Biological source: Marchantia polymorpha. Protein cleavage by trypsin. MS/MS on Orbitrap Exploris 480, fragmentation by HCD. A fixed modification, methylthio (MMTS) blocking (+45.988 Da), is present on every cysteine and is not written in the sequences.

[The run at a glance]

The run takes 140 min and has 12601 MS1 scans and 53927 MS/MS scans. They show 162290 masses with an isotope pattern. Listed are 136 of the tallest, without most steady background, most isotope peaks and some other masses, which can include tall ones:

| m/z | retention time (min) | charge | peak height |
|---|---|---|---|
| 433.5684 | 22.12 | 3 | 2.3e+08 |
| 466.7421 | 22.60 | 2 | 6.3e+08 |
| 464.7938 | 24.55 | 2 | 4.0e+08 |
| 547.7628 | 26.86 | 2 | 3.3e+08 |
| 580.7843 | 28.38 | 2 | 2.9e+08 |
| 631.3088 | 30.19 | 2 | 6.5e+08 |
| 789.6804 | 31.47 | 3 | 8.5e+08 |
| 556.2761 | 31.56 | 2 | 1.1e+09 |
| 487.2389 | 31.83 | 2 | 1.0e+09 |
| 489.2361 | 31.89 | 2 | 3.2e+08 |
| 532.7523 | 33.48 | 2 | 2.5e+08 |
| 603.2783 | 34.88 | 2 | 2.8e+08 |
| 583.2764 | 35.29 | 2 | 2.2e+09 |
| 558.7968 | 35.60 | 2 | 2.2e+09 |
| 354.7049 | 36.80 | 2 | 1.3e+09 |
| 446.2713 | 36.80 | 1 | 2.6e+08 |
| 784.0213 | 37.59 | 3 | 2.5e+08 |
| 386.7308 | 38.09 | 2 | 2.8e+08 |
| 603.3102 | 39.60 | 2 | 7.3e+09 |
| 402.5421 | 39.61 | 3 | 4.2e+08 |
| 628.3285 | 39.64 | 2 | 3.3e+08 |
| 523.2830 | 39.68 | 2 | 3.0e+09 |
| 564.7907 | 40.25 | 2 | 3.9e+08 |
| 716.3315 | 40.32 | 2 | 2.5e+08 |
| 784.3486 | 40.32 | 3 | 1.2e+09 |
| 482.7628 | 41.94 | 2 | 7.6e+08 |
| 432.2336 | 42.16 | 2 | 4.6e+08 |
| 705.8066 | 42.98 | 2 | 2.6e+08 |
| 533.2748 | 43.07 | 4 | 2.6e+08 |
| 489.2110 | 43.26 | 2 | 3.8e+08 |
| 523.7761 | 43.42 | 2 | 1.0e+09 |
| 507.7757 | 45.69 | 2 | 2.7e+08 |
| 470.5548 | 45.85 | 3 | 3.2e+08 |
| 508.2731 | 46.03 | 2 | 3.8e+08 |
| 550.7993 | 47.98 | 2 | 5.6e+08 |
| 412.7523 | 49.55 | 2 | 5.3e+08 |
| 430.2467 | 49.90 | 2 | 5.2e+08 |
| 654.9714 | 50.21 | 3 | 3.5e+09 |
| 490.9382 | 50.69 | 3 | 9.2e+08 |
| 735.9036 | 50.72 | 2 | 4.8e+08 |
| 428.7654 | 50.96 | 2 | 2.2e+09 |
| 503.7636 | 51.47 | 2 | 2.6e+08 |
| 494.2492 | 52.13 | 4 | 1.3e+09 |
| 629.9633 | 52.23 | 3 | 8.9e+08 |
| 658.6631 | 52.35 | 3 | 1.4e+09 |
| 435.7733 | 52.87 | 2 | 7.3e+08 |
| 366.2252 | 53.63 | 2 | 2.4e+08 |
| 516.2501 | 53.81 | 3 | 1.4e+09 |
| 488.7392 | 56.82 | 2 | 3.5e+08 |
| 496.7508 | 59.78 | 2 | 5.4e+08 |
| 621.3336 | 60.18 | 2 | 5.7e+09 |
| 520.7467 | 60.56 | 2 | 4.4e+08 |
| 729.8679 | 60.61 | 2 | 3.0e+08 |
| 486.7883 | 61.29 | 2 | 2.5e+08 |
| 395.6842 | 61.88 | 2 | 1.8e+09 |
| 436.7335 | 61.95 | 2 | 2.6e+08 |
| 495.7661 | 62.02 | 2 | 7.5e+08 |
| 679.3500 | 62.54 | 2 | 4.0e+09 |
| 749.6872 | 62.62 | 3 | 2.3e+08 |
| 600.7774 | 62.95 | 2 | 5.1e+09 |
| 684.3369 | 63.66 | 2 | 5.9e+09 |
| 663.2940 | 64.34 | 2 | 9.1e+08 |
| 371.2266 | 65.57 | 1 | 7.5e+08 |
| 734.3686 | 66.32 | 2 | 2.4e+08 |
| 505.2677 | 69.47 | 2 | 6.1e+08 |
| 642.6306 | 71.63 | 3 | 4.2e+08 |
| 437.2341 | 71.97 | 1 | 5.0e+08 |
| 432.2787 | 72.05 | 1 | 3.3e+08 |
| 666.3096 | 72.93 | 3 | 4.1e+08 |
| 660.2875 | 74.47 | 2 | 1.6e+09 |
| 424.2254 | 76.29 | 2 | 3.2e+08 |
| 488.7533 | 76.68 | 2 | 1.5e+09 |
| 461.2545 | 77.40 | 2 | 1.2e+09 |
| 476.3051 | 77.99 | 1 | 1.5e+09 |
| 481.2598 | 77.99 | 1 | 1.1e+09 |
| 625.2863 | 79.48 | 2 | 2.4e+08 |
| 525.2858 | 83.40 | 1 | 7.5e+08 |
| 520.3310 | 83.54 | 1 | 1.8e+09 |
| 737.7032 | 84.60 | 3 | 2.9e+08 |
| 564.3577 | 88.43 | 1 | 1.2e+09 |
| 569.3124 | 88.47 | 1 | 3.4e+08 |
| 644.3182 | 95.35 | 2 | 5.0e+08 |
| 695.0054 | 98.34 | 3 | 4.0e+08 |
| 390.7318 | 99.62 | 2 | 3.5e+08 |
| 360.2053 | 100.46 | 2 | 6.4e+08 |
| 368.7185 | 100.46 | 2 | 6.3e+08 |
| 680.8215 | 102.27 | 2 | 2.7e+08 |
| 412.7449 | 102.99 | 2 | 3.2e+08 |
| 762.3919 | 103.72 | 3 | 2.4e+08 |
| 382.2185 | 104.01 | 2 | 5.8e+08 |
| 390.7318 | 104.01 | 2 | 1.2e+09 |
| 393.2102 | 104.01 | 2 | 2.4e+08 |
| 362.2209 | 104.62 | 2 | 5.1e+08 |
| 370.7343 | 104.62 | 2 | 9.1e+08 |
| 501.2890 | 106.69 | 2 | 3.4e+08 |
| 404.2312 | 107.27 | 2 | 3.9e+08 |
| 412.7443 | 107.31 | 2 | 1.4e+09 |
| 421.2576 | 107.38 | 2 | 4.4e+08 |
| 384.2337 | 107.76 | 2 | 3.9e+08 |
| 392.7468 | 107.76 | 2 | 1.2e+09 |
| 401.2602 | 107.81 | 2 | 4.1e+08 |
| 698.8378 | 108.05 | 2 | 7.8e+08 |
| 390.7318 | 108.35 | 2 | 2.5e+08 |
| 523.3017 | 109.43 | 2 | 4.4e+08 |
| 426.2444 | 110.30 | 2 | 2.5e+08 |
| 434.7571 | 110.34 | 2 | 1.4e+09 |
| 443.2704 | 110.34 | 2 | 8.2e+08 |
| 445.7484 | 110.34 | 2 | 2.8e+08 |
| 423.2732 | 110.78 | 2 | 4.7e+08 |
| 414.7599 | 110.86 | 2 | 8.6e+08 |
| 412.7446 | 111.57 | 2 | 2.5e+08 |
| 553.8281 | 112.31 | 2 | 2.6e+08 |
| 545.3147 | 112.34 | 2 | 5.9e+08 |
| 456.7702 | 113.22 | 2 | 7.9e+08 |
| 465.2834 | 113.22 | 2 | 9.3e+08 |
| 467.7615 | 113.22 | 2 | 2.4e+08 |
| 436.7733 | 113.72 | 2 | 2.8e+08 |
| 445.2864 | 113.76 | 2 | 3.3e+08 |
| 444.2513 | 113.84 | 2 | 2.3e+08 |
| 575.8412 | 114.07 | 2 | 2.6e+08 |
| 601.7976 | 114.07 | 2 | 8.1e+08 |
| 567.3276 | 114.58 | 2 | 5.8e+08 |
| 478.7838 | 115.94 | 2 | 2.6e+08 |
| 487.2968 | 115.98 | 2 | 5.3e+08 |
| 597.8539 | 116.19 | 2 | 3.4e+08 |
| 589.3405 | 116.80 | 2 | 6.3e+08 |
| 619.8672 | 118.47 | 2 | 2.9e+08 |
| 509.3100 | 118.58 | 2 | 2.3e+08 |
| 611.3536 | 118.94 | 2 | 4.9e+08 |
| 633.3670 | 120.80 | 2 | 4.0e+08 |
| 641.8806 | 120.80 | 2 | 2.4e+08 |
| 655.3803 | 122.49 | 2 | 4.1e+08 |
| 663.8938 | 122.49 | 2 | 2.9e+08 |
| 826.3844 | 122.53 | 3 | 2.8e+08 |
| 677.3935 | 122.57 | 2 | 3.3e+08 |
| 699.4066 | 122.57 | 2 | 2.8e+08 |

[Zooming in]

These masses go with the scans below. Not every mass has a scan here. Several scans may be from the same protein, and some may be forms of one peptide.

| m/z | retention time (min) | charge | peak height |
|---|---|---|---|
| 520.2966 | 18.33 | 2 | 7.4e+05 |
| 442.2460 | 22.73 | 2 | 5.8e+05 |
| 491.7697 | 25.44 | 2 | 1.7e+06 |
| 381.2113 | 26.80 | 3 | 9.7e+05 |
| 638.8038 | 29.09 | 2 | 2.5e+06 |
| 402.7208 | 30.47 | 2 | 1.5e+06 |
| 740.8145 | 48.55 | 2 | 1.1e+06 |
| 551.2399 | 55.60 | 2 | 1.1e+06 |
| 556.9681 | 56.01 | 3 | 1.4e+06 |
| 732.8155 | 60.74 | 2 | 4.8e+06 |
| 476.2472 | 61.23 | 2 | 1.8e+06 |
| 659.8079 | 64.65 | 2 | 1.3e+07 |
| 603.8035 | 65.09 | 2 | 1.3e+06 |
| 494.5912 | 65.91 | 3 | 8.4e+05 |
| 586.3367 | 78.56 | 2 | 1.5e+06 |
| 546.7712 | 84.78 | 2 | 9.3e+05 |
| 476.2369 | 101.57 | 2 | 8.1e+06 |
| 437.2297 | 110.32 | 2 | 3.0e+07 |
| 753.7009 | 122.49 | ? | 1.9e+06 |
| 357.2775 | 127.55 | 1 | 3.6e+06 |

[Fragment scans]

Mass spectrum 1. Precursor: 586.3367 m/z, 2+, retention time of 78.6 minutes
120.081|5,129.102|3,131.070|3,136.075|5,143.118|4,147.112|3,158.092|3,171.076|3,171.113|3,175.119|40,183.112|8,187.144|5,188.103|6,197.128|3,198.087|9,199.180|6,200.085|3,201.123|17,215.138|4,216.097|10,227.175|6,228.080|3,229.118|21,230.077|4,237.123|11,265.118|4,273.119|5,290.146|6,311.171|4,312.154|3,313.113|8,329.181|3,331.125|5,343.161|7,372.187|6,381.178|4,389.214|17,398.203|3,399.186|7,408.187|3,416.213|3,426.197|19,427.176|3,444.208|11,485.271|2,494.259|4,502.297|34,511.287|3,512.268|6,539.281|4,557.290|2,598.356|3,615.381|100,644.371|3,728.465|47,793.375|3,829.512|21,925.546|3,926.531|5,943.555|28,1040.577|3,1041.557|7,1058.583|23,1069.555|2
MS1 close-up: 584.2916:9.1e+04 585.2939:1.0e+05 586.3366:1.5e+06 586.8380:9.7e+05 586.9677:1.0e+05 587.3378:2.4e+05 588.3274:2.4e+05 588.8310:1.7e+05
Possible identities:
- LDNTILIVDR: 99%
Source protein: BTB domain-containing protein (AXG93_3005s1200, A0A176WM81)
Ion assignments:
158.092: y(1)-NH3
175.119: y(1)
187.144: internal TI-CO
188.103: internal NT-CO
197.128: internal TI-H2O
198.087: internal NT-H2O
199.180: internal IL-CO
201.123: a(2)
215.138: internal TI
216.097: internal NT
227.175: internal IL
229.118: b(2)
230.077: internal DN
273.119: y(2)-NH3
290.146: y(2)
311.171: internal NTI-H2O
313.113: internal DNT-H2O
329.181: internal NTI
331.125: internal DNT
343.161: b(3)
372.187: y(3)-NH3
389.214: y(3)
416.213: a(4)
426.197: b(4)-H2O
444.208: b(4)
485.271: y(4)-NH3
502.297: y(4)
539.281: b(5)-H2O
557.290: b(5)
598.356: y(5)-NH3
615.381: y(5)
728.465: y(6)
829.512: y(7)
925.546: y(8)-H2O
926.531: y(8)-NH3
943.555: y(8)
1040.577: y(9)-H2O
1041.557: y(9)-NH3
1058.583: y(9)

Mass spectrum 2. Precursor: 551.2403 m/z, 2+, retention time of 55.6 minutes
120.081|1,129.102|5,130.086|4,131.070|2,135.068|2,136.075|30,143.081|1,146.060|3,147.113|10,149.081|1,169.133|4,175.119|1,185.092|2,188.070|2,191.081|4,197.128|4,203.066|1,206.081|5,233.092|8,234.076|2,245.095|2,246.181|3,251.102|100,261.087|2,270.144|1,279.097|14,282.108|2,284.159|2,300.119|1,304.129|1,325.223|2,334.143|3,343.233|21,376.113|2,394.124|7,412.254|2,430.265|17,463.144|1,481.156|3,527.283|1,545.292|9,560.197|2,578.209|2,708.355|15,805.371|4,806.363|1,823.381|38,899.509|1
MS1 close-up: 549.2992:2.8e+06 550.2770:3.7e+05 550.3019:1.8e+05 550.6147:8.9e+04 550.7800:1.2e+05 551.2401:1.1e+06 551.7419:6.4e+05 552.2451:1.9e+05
Possible identities:
- DYDYDSPVK: 99%
Source protein: Protease Do-like PDZ domain-containing protein (AXG93_2839s1370, A0A176VFF4)
Ion assignments:
129.102: y(1)-H2O
130.086: y(1)-NH3
136.075: imm. Y
147.113: y(1)
169.133: internal PV-CO
185.092: internal SP
197.128: internal PV
203.066: internal DS
246.181: y(2)
251.102: a(2)
261.087: b(2)-H2O
279.097: b(2)
282.108: internal DSP-H2O
284.159: internal SPV
300.119: internal DSP
325.223: y(3)-H2O
343.233: y(3)
376.113: b(3)-H2O
394.124: b(3)
412.254: y(4)-H2O
430.265: y(4)
481.156: internal DYDS
527.283: y(5)-H2O
545.292: y(5)
708.355: y(6)
805.371: y(7)-H2O
806.363: y(7)-NH3
823.381: y(7)

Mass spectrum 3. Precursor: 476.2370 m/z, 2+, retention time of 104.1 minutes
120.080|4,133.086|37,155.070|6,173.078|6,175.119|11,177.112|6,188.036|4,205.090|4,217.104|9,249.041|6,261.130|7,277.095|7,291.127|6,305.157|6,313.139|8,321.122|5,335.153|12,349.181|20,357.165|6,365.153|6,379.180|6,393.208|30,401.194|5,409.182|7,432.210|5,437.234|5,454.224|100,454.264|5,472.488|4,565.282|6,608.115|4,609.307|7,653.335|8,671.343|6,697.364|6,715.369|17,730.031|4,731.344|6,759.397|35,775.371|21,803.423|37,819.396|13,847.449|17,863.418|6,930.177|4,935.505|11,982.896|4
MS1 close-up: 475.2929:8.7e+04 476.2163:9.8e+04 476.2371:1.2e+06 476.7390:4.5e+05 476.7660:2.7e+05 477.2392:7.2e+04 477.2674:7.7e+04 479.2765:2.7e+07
Possible identities: unidentified

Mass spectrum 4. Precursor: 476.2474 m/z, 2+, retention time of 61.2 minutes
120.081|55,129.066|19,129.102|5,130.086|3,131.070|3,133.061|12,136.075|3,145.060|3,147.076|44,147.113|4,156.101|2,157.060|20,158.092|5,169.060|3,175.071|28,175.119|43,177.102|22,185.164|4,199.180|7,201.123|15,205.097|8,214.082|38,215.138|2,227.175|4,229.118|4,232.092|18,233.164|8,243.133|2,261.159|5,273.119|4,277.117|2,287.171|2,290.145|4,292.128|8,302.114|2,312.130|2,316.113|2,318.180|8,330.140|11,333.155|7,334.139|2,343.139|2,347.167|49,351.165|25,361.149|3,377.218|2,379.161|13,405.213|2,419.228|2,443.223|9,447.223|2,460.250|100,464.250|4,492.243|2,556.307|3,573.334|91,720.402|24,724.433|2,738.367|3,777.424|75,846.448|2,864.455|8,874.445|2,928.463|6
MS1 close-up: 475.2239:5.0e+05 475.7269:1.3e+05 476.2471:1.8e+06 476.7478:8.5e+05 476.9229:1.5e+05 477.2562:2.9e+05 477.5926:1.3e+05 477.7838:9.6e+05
Possible identities:
- SSGFIIGDR: 99%
Source protein: Protease Do-like PDZ domain-containing protein (AXG93_2839s1370, A0A176VFF4)
Ion assignments:
120.081: imm. F
145.060: internal SG
147.076: a(2)
157.060: b(2)-H2O
158.092: y(1)-NH3
175.071: b(2)
175.119: y(1)
177.102: internal GF-CO
199.180: internal II-CO
205.097: internal GF
214.082: b(3)-H2O
227.175: internal II
232.092: b(3)
233.164: internal FI-CO
261.159: internal FI
273.119: y(2)-NH3
287.171: y(5) 2+
290.145: y(2)
292.128: internal SGF
318.180: internal GFI
330.140: y(3)-NH3
347.167: y(3)
351.165: a(4)
361.149: b(4)-H2O
379.161: b(4)
405.213: internal SGFI
443.223: y(4)-NH3
460.250: y(4)
464.250: a(5)
492.243: b(5)
556.307: y(5)-NH3
573.334: y(5)
720.402: y(6)
777.424: y(7)
846.448: y(8)-H2O
864.455: y(8)

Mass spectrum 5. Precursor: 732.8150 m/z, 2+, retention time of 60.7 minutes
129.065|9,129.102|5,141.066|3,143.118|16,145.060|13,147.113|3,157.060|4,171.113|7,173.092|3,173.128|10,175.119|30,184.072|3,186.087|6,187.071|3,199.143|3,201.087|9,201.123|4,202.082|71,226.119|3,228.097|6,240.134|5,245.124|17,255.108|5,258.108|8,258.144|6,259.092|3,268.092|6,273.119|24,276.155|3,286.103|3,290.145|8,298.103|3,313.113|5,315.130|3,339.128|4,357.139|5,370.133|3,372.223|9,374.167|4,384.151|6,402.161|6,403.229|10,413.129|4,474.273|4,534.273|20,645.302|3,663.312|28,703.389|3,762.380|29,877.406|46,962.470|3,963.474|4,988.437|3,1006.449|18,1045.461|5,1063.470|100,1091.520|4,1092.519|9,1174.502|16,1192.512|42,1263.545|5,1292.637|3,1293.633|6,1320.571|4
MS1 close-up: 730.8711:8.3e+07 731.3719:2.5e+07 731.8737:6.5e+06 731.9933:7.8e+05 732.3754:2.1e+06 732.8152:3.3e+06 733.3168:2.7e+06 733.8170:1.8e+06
Possible identities:
- SGGAEGEDVEMLDR: 99%
Source protein: Protease Do-like PDZ domain-containing protein (AXG93_2839s1370, A0A176VFF4)
Ion assignments:
129.065: internal GA
145.060: b(2)
173.092: internal AE-CO
175.119: y(1)
184.072: b(3)-H2O
186.087: internal GGA
187.071: internal EG
201.087: internal AE
202.082: b(3)
245.124: a(4)
255.108: b(4)-H2O
258.108: internal GAE
273.119: b(4)
290.145: y(2)
315.130: internal GGAE
374.167: a(5)
384.151: b(5)-H2O
402.161: b(5)
403.229: y(3)
534.273: y(4)
645.302: y(5)-H2O
663.312: y(5)
762.380: y(6)
877.406: y(7)
988.437: y(8)-H2O
1006.449: y(8)
1045.461: y(9)-H2O
1063.470: y(9)
1174.502: y(10)-H2O
1192.512: y(10)
1263.545: y(11)
1320.571: y(12)

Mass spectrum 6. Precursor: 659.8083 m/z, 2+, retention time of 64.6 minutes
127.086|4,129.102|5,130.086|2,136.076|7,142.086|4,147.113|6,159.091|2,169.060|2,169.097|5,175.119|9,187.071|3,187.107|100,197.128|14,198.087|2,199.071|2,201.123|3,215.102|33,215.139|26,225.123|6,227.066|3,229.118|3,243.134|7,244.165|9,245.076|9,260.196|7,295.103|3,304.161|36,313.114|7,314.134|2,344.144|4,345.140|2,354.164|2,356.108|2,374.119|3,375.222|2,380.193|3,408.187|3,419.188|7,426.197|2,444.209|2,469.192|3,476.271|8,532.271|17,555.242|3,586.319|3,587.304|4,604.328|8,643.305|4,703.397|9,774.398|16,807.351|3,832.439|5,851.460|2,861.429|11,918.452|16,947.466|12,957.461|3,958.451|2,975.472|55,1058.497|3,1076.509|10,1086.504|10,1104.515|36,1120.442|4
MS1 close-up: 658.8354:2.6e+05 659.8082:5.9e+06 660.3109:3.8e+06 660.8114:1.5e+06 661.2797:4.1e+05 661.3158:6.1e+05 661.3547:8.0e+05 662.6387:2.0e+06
Possible identities:
- DVEGGSLELDER: 99%
Source protein: Protease Do-like PDZ domain-containing protein (AXG93_2839s1370, A0A176VFF4)
Ion assignments:
169.060: internal EG-H2O
175.119: y(1)
187.071: internal EG
187.107: a(2)
201.123: internal SL
215.102: b(2)
215.139: internal LE-CO
225.123: internal LE-H2O
227.066: internal DE-H2O
229.118: internal VE
243.134: internal LE
245.076: internal DE
304.161: y(2)
344.144: b(3)
419.188: y(3)
532.271: y(4)
643.305: y(5)-H2O
774.398: y(6)
861.429: y(7)
918.452: y(8)
957.461: y(9)-H2O
958.451: y(9)-NH3
975.472: y(9)
1086.504: y(10)-H2O
1104.515: y(10)

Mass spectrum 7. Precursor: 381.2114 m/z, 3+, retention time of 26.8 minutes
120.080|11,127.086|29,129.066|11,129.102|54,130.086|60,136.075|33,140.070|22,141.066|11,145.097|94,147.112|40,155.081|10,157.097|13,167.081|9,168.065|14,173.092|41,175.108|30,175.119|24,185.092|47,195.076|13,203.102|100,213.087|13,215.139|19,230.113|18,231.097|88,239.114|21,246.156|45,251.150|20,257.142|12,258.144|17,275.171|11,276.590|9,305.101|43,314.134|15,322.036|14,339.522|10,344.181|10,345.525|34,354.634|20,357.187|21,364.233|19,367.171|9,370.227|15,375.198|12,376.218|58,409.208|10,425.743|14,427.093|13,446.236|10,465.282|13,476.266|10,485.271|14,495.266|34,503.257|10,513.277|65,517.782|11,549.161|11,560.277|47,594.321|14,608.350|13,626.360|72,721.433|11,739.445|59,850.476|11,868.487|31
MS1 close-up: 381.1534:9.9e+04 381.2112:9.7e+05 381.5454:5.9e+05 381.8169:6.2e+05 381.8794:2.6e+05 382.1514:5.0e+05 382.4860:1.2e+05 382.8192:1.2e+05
Possible identities:
- ATTEILHTQK: 99%
Source protein: Protease Do-like PDZ domain-containing protein (AXG93_2839s1370, A0A176VFF4)
Ion assignments:
129.102: y(1)-H2O
130.086: y(1)-NH3
145.097: a(2)
147.112: y(1)
155.081: b(2)-H2O
173.092: b(2)
175.108: internal TT-CO
185.092: internal TT-H2O
203.102: internal TT
213.087: internal TE-H2O
230.113: internal TQ
231.097: internal TE
239.114: internal HT
251.150: internal LH
257.142: y(4) 2+
258.144: y(2)-NH3
275.171: y(2)
344.181: internal TEI
364.233: internal ILH
367.171: internal HTQ
370.227: y(6) 2+
376.218: y(3)
425.743: y(7)-H2O 2+
465.282: internal ILHT
476.266: y(8)-H2O 2+
485.271: y(8) 2+
495.266: y(4)-H2O
513.277: y(4)
608.350: y(5)-H2O
626.360: y(5)
721.433: y(6)-H2O
739.445: y(6)
850.476: y(7)-H2O
868.487: y(7)

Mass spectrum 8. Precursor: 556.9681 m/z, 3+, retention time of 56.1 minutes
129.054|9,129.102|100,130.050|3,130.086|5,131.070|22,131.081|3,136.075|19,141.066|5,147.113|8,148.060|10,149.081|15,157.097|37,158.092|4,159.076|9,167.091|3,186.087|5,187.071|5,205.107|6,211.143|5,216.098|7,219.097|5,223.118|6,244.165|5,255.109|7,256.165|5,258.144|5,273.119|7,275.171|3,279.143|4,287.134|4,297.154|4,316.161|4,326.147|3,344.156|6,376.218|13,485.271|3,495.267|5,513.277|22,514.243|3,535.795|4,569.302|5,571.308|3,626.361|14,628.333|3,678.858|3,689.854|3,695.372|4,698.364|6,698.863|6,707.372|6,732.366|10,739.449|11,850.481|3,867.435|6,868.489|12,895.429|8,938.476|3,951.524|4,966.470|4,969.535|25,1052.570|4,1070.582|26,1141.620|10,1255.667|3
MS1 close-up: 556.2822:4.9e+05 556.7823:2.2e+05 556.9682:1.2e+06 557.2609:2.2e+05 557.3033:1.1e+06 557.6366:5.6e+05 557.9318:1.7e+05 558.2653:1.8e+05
Against scan 7, the neutral mass is about 527.27 Da heavier. Recurring here: scan 7's y(1), y(2), y(3), y(4), y(5), y(6), y(7) and y(8) 2+.
Possible identities:
- GVVGTNATTEILHTQK: 99%
Source protein: Protease Do-like PDZ domain-containing protein (AXG93_2839s1370, A0A176VFF4)
Ion assignments:
129.102: a(2)
130.086: y(1)-NH3
131.081: internal GT-CO
141.066: internal GT-H2O
147.113: y(1)
157.097: b(2)
158.092: internal NA-CO
159.076: internal GT
186.087: internal NA
216.098: internal TN
255.109: internal GTN-H2O
256.165: b(3)
258.144: y(2)-NH3
273.119: internal GTN
275.171: y(2)
287.134: internal TNA
344.156: internal GTNA
376.218: y(3)
485.271: y(8) 2+
495.267: y(4)-H2O
513.277: y(4)
535.795: y(9) 2+
571.308: y(10) 2+
626.361: y(5)
628.333: y(11) 2+
678.858: y(12) 2+
698.364: y(13)-H2O 2+
698.863: y(13)-H2O 2+ 13C
707.372: y(13) 2+
739.449: y(6)
850.481: y(7)-H2O
868.489: y(7)
951.524: y(8)-H2O
969.535: y(8)
1052.570: y(9)-H2O
1070.582: y(9)
1141.620: y(10)
1255.667: y(11)

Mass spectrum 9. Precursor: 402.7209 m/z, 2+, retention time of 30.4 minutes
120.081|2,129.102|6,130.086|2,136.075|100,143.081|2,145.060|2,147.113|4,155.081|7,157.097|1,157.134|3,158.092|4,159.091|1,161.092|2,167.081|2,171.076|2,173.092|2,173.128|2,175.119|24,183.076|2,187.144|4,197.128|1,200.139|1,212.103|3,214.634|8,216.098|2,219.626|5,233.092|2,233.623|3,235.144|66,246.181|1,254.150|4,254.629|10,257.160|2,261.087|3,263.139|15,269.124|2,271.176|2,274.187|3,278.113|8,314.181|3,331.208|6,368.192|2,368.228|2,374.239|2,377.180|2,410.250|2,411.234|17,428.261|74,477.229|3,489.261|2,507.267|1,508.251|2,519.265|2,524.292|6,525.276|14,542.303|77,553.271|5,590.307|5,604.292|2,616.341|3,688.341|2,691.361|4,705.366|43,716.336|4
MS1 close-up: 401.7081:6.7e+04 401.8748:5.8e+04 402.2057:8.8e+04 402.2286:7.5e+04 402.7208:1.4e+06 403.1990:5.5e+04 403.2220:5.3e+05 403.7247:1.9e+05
Possible identities:
- VYNPGVR: 99%
Source protein: BTB domain-containing protein (AXG93_3005s1200, A0A176WM81)
Ion assignments:
129.102: internal GV-CO
136.075: imm. Y
155.081: internal PG
157.097: internal GV
158.092: y(1)-NH3
175.119: y(1)
212.103: internal NP
214.634: y(4) 2+
235.144: a(2)
254.150: internal PGV
257.160: y(2)-NH3
263.139: b(2)
269.124: internal NPG
274.187: y(2)
278.113: internal YN
314.181: y(3)-NH3
331.208: y(3)
368.192: internal NPGV
377.180: b(3)
410.250: y(4)-H2O
411.234: y(4)-NH3
428.261: y(4)
525.276: y(5)-NH3
542.303: y(5)
688.341: y(6)-NH3
705.366: y(6)

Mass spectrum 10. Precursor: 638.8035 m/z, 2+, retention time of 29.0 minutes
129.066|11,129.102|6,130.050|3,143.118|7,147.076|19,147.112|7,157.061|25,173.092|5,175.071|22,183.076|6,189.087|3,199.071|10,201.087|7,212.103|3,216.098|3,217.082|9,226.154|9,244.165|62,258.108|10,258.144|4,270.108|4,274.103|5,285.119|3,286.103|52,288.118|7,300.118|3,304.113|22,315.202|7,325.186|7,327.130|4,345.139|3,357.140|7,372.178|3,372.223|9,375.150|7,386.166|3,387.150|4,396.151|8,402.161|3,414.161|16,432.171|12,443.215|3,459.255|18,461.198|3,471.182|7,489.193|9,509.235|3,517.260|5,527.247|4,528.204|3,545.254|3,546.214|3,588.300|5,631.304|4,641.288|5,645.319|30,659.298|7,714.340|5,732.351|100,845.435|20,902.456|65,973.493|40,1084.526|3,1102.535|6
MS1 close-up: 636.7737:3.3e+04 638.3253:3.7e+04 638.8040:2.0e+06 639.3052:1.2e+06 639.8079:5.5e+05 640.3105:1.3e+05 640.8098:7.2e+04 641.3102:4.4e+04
Possible identities:
- SSEAGISGESGAPK: 99%
Source protein: Uncharacterized protein (AXG93_1502s1090, A0A176WD62)
Ion assignments:
129.066: internal AG
129.102: y(1)-H2O
147.076: a(2)
147.112: y(1)
157.061: b(2)-H2O
173.092: internal EA-CO
175.071: b(2)
183.076: internal EA-H2O
189.087: internal SE-CO
199.071: internal SE-H2O
201.087: internal EA
216.098: internal SGA
217.082: internal SE
226.154: y(2)-H2O
244.165: y(2)
258.108: internal EAG
258.144: internal GIS
270.108: internal SEA-H2O
274.103: internal SGE
286.103: b(3)-H2O
288.118: internal SEA
304.113: b(3)
315.202: y(3)
345.139: internal SEAG
357.140: b(4)-H2O
372.223: y(4)
375.150: b(4)
414.161: b(5)-H2O
432.171: b(5)
443.215: y(10)-NH3 2+
459.255: y(5)
517.260: a(6)
527.247: b(6)-H2O
545.254: b(6)
588.300: y(6)
645.319: y(7)
714.340: y(8)-H2O
732.351: y(8)
845.435: y(9)
902.456: y(10)
973.493: y(11)
1084.526: y(12)-H2O
1102.535: y(12)

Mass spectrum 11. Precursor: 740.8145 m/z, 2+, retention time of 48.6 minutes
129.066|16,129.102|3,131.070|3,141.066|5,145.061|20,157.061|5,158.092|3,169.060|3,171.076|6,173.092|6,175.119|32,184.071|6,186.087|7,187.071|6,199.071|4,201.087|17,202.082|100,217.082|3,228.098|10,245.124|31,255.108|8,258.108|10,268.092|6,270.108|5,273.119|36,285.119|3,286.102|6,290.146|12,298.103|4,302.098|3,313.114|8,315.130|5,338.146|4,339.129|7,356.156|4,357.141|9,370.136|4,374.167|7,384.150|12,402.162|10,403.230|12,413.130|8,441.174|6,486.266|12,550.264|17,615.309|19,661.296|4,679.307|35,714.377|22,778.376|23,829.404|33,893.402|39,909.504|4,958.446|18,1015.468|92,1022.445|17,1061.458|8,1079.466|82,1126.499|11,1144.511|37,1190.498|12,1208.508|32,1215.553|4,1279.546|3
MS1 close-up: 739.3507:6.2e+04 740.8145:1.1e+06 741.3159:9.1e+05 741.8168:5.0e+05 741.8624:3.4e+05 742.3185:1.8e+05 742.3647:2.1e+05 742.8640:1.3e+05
Against scan 5, this peptide measures about 16.00 Da heavier. Recurring here: scan 5's b(2), b(3), b(4), b(5), y(1), y(2) and y(3). Shifted by that mass: scan 5's y(4) to 550.264, y(5) to 679.307, y(6) to 778.376, y(7) to 893.402, y(8) to 1022.445.
Possible identities:
- SGGAEGEDVEM(+15.99)LDR: 99%
Source protein: Protease Do-like PDZ domain-containing protein (AXG93_2839s1370, A0A176VFF4)
Ion assignments:
129.066: internal GA
145.061: b(2)
158.092: y(1)-NH3
169.060: internal EG-H2O
173.092: internal AE-CO
175.119: y(1)
184.071: b(3)-H2O
186.087: internal GGA
187.071: internal EG
201.087: internal AE
202.082: b(3)
245.124: a(4)
255.108: b(4)-H2O
258.108: internal GAE
273.119: b(4)
290.146: y(2)
302.098: internal GED
315.130: internal GGAE
374.167: a(5)
384.150: b(5)-H2O
402.162: b(5)
403.230: y(3)
441.174: b(6)-H2O
486.266: y(4)-CH4SO
550.264: y(4)
615.309: y(5)-CH4SO
661.296: y(5)-H2O
679.307: y(5)
714.377: y(6)-CH4SO
778.376: y(6)
829.404: y(7)-CH4SO
893.402: y(7)
958.446: y(8)-CH4SO
1015.468: y(9)-CH4SO
1022.445: y(8)
1061.458: y(9)-H2O
1079.466: y(9)
1144.511: y(10)-CH4SO
1190.498: y(10)-H2O
1208.508: y(10)
1215.553: y(11)-CH4SO
1279.546: y(11)

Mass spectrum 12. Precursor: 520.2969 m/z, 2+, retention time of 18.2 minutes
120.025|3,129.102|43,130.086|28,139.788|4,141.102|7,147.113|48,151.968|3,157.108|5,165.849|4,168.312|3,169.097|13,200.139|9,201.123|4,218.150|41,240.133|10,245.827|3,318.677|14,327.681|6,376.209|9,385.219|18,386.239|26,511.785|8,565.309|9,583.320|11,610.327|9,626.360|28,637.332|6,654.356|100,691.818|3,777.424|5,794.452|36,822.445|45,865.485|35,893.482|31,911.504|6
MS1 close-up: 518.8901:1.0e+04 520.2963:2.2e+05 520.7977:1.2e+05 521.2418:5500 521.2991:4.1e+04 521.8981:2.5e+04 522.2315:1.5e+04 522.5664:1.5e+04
Possible identities:
- RVEPTAPAAK: 99%
Source protein: Protease Do-like PDZ domain-containing protein (AXG93_2839s1370, A0A176VFF4)
Ion assignments:
129.102: y(1)-H2O
130.086: y(1)-NH3
141.102: internal AP-CO
147.113: y(1)
169.097: internal AP
200.139: y(2)-H2O
201.123: y(2)-NH3
218.150: y(2)
240.133: internal APA
318.677: b(6)-H2O 2+
327.681: b(6) 2+
376.209: b(7) 2+
385.219: b(3)
386.239: y(4)
511.785: prec-NH3 2+
565.309: b(5)-H2O
583.320: b(5)
626.360: a(6)
637.332: b(6)-NH3
654.356: b(6)
794.452: a(8)
822.445: b(8)
865.485: y(9)-H2O
893.482: b(9)

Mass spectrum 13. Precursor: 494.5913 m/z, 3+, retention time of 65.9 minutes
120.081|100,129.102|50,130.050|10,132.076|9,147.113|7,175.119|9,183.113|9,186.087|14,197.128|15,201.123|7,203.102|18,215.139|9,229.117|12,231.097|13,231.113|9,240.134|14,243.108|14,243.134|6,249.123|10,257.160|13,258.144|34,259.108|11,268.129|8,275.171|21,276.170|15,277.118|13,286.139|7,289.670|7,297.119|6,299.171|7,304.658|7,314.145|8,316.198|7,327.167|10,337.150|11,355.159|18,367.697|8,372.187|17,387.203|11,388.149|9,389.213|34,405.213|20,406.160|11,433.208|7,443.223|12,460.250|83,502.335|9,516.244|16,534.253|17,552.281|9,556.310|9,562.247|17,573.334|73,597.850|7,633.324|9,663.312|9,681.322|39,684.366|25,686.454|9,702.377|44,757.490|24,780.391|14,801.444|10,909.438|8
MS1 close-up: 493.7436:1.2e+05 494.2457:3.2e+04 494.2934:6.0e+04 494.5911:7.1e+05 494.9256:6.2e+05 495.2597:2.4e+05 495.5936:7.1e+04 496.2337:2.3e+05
Possible identities:
- FKEFEVELANQK: 99%
Source protein: Protease Do-like PDZ domain-containing protein (AXG93_2839s1370, A0A176VFF4)
Ion assignments:
120.081: imm. F
129.102: y(1)-H2O
147.113: y(1)
186.087: internal AN
201.123: internal EV-CO
215.139: internal EL-CO
229.117: internal EV
243.108: internal NQ
243.134: internal EL
249.123: internal EF-CO
257.160: y(2)-H2O
258.144: y(2)-NH3
259.108: internal EF-H2O
268.129: b(4)-NH3 2+
275.171: y(2)
276.170: b(2)
277.118: internal EF
299.171: internal LAN
314.145: internal ANQ
372.187: y(3)-NH3
387.203: b(3)-H2O
388.149: internal EFE-H2O
389.213: y(3)
405.213: b(3)
406.160: internal EFE
443.223: y(4)-NH3
460.250: y(4)
534.253: internal KEFE
552.281: b(4)
556.310: y(5)-NH3
573.334: y(5)
663.312: b(5)-H2O
681.322: b(5)
684.366: y(6)-H2O
702.377: y(6)
780.391: b(6)
801.444: y(7)
909.438: b(7)

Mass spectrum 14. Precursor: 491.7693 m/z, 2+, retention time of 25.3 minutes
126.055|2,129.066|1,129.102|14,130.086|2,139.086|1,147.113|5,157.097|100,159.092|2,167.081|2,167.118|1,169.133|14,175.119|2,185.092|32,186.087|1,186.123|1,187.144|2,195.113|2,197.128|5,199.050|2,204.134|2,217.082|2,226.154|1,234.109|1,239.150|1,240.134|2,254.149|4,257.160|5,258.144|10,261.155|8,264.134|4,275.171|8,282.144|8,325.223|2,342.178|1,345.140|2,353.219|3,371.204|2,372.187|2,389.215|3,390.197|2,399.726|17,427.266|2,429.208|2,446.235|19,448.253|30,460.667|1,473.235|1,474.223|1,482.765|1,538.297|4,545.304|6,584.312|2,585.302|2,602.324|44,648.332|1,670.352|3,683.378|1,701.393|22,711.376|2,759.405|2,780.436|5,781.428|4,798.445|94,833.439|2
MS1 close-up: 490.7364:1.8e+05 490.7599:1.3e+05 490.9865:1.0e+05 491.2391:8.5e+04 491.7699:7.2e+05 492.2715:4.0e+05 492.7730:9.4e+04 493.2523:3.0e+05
Possible identities:
- SPPVGVGQGGK: 99%
Source protein: Protease Do-like PDZ domain-containing protein (AXG93_2839s1370, A0A176VFF4)
Ion assignments:
129.102: y(1)-H2O
130.086: y(1)-NH3
147.113: y(1)
157.097: a(2)
167.081: b(2)-H2O
167.118: internal PP-CO
169.133: internal PV-CO
185.092: b(2)
186.087: internal GQ
186.123: y(2)-H2O
195.113: internal PP
197.128: internal PV
204.134: y(2)
254.149: a(3)
261.155: y(3)
264.134: b(3)-H2O
282.144: b(3)
342.178: internal GVGQ
353.219: internal PVGV
371.204: y(4)-H2O
372.187: y(4)-NH3
389.215: y(4)
399.726: y(9) 2+
429.208: y(5)-NH3
446.235: y(5)
448.253: y(10) 2+
482.765: prec-H2O 2+
538.297: internal PVGVGQ
545.304: y(6)
585.302: y(7)-NH3
602.324: y(7)
701.393: y(8)
798.445: y(9)

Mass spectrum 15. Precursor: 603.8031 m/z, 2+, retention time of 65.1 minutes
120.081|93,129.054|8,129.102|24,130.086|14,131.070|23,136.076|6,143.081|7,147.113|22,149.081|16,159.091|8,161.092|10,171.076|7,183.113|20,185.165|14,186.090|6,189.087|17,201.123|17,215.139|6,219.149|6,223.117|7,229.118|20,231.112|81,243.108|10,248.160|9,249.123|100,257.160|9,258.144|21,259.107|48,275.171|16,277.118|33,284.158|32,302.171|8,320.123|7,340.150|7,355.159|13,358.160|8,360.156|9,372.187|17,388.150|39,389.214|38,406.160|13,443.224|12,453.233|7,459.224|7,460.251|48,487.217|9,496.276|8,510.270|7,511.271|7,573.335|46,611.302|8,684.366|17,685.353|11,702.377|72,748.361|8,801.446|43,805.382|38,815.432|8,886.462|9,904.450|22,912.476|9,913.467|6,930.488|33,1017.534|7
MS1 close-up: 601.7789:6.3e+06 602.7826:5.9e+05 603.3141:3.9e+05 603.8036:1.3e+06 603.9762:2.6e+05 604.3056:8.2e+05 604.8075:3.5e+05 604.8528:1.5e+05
Against scan 13, this peptide measures about 275.16 Da lighter. The peaks in common include scan 13's y(1), y(2), y(3), y(4), y(5), y(6) and y(7). Moved by the same mass: scan 13's b(4) to 277.118 (b(2) here), b(5) to 406.160 (b(3) here).
Possible identities:
- EFEVELANQK: 99%
Source protein: Protease Do-like PDZ domain-containing protein (AXG93_2839s1370, A0A176VFF4)
Ion assignments:
120.081: imm. F
129.102: y(1)-H2O
130.086: y(1)-NH3
147.113: y(1)
201.123: internal EV-CO
229.118: internal EV
243.108: internal NQ
249.123: a(2)
257.160: y(2)-H2O
258.144: y(2)-NH3
259.107: b(2)-H2O
275.171: y(2)
277.118: b(2)
340.150: internal EVE-H2O
358.160: internal EVE
372.187: y(3)-NH3
388.150: b(3)-H2O
389.214: y(3)
406.160: b(3)
443.224: y(4)-NH3
460.251: y(4)
487.217: b(4)-H2O
573.335: y(5)
684.366: y(6)-H2O
685.353: y(6)-NH3
702.377: y(6)
801.446: y(7)
912.476: y(8)-H2O
913.467: y(8)-NH3
930.488: y(8)

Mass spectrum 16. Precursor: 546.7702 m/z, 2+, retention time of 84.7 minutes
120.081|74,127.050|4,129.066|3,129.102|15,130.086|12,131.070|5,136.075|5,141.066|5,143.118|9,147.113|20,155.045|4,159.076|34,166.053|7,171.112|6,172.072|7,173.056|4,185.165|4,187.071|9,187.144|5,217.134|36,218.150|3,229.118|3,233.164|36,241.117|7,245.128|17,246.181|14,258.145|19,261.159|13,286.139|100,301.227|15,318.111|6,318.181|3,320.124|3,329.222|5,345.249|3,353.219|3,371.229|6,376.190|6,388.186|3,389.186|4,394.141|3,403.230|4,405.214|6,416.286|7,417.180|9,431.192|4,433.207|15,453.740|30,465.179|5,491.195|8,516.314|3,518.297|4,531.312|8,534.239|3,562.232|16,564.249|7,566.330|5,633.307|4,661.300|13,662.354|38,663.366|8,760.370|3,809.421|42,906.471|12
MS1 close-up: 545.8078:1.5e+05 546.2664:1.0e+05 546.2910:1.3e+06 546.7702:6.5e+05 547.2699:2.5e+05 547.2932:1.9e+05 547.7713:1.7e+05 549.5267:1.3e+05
Possible identities:
- DAPFMDAVVK: 99%
Source protein: Protease Do-like PDZ domain-containing protein (AXG93_2839s1370, A0A176VFF4)
Ion assignments:
120.081: imm. F
129.102: y(1)-H2O
130.086: y(1)-NH3
143.118: internal AV-CO
147.113: y(1)
159.076: a(2)
171.112: internal AV
187.071: b(2)
217.134: internal PF-CO
245.128: internal PF
246.181: y(2)
286.139: internal DAV
318.111: internal MDA
345.249: y(3)
394.141: internal FMD
405.214: y(7) 2+
416.286: y(4)
417.180: internal MDAV
431.192: b(4)
453.740: y(8) 2+
465.179: internal FMDA
491.195: internal PFMD
531.312: y(5)
534.239: a(5)
562.232: b(5)
661.300: internal PFMDAV
662.354: y(6)
809.421: y(7)
906.471: y(8)

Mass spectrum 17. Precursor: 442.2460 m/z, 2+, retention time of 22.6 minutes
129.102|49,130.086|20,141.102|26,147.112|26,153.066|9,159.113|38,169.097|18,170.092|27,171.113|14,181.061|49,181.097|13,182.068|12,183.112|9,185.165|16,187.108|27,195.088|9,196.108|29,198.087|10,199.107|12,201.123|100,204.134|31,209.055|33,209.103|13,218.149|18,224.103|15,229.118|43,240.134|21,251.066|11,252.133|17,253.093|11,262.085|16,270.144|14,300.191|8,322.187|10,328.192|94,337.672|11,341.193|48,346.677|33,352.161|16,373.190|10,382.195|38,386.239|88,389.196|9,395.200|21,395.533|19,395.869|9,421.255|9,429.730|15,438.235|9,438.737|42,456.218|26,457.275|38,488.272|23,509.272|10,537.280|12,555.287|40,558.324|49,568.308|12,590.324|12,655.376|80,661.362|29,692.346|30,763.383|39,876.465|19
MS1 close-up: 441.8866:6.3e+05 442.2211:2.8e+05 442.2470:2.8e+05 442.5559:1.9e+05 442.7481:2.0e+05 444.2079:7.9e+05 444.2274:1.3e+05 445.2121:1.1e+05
Relative to scan 12, the neutral mass is about 156.10 Da lighter. The peaks in common include that scan's y(1), y(2) and y(4). Shifted by that mass: that scan's b(3) to 229.118 (b(2) here).
Possible identities:
- VEPTAPAAK: 95%
Source protein: Protease Do-like PDZ domain-containing protein (AXG93_2839s1370, A0A176VFF4)
Ion assignments:
129.102: y(1)-H2O
130.086: y(1)-NH3
147.112: y(1)
201.123: a(2)
218.149: y(2)
229.118: b(2)
240.134: internal APA
252.133: internal PTA-H2O
270.144: internal PTA
328.192: y(7) 2+
386.239: y(4)
438.235: internal PTAPA
457.275: y(5)
509.272: internal PTAPAA
558.324: y(6)
655.376: y(7)

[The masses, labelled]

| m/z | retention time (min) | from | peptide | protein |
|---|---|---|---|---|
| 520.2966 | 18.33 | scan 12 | RVEPTAPAAK | Protease Do-like PDZ domain-containing protein (A0A176VFF4) |
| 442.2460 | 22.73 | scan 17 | VEPTAPAAK | Protease Do-like PDZ domain-containing protein (A0A176VFF4) |
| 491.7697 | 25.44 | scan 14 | SPPVGVGQGGK | Protease Do-like PDZ domain-containing protein (A0A176VFF4) |
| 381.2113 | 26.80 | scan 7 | ATTEILHTQK | Protease Do-like PDZ domain-containing protein (A0A176VFF4) |
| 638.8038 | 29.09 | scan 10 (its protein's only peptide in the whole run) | SSEAGISGESGAPK | Uncharacterized protein (A0A176WD62) (rests on one peptide) |
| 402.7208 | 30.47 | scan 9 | VYNPGVR | BTB domain-containing protein (A0A176WM81) |
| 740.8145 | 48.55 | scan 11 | SGGAEGEDVEM(+15.99)LDR | Protease Do-like PDZ domain-containing protein (A0A176VFF4) |
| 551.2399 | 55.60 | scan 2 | DYDYDSPVK | Protease Do-like PDZ domain-containing protein (A0A176VFF4) |
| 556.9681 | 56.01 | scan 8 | GVVGTNATTEILHTQK | Protease Do-like PDZ domain-containing protein (A0A176VFF4) |
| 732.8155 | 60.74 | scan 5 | SGGAEGEDVEMLDR | Protease Do-like PDZ domain-containing protein (A0A176VFF4) |
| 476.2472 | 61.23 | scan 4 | SSGFIIGDR | Protease Do-like PDZ domain-containing protein (A0A176VFF4) |
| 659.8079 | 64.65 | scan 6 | DVEGGSLELDER | Protease Do-like PDZ domain-containing protein (A0A176VFF4) |
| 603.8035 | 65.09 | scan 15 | EFEVELANQK | Protease Do-like PDZ domain-containing protein (A0A176VFF4) |
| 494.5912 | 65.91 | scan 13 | FKEFEVELANQK | Protease Do-like PDZ domain-containing protein (A0A176VFF4) |
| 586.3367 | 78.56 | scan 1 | LDNTILIVDR | BTB domain-containing protein (A0A176WM81) |
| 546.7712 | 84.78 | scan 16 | DAPFMDAVVK | Protease Do-like PDZ domain-containing protein (A0A176VFF4) |
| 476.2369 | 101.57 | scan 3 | unlabelled | - |
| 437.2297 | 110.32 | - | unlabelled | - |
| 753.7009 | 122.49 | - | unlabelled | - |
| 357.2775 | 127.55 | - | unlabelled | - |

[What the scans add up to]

- Scans 1 and 9: 2 peptides of BTB domain-containing protein (AXG93_3005s1200, A0A176WM81). These scans cover residues 224-230 and 249-258 of its 497 residues.
- Scans 2, 4, 5, 6, 7, 8, 11, 12, 13, 14, 15, 16 and 17: 12 peptides of Protease Do-like PDZ domain-containing protein (AXG93_2839s1370, A0A176VFF4). These scans cover residues 34-63, 85-95, 109-120, 160-169, 193-201, 414-423, 478-489 and 526-534 of its 640 residues.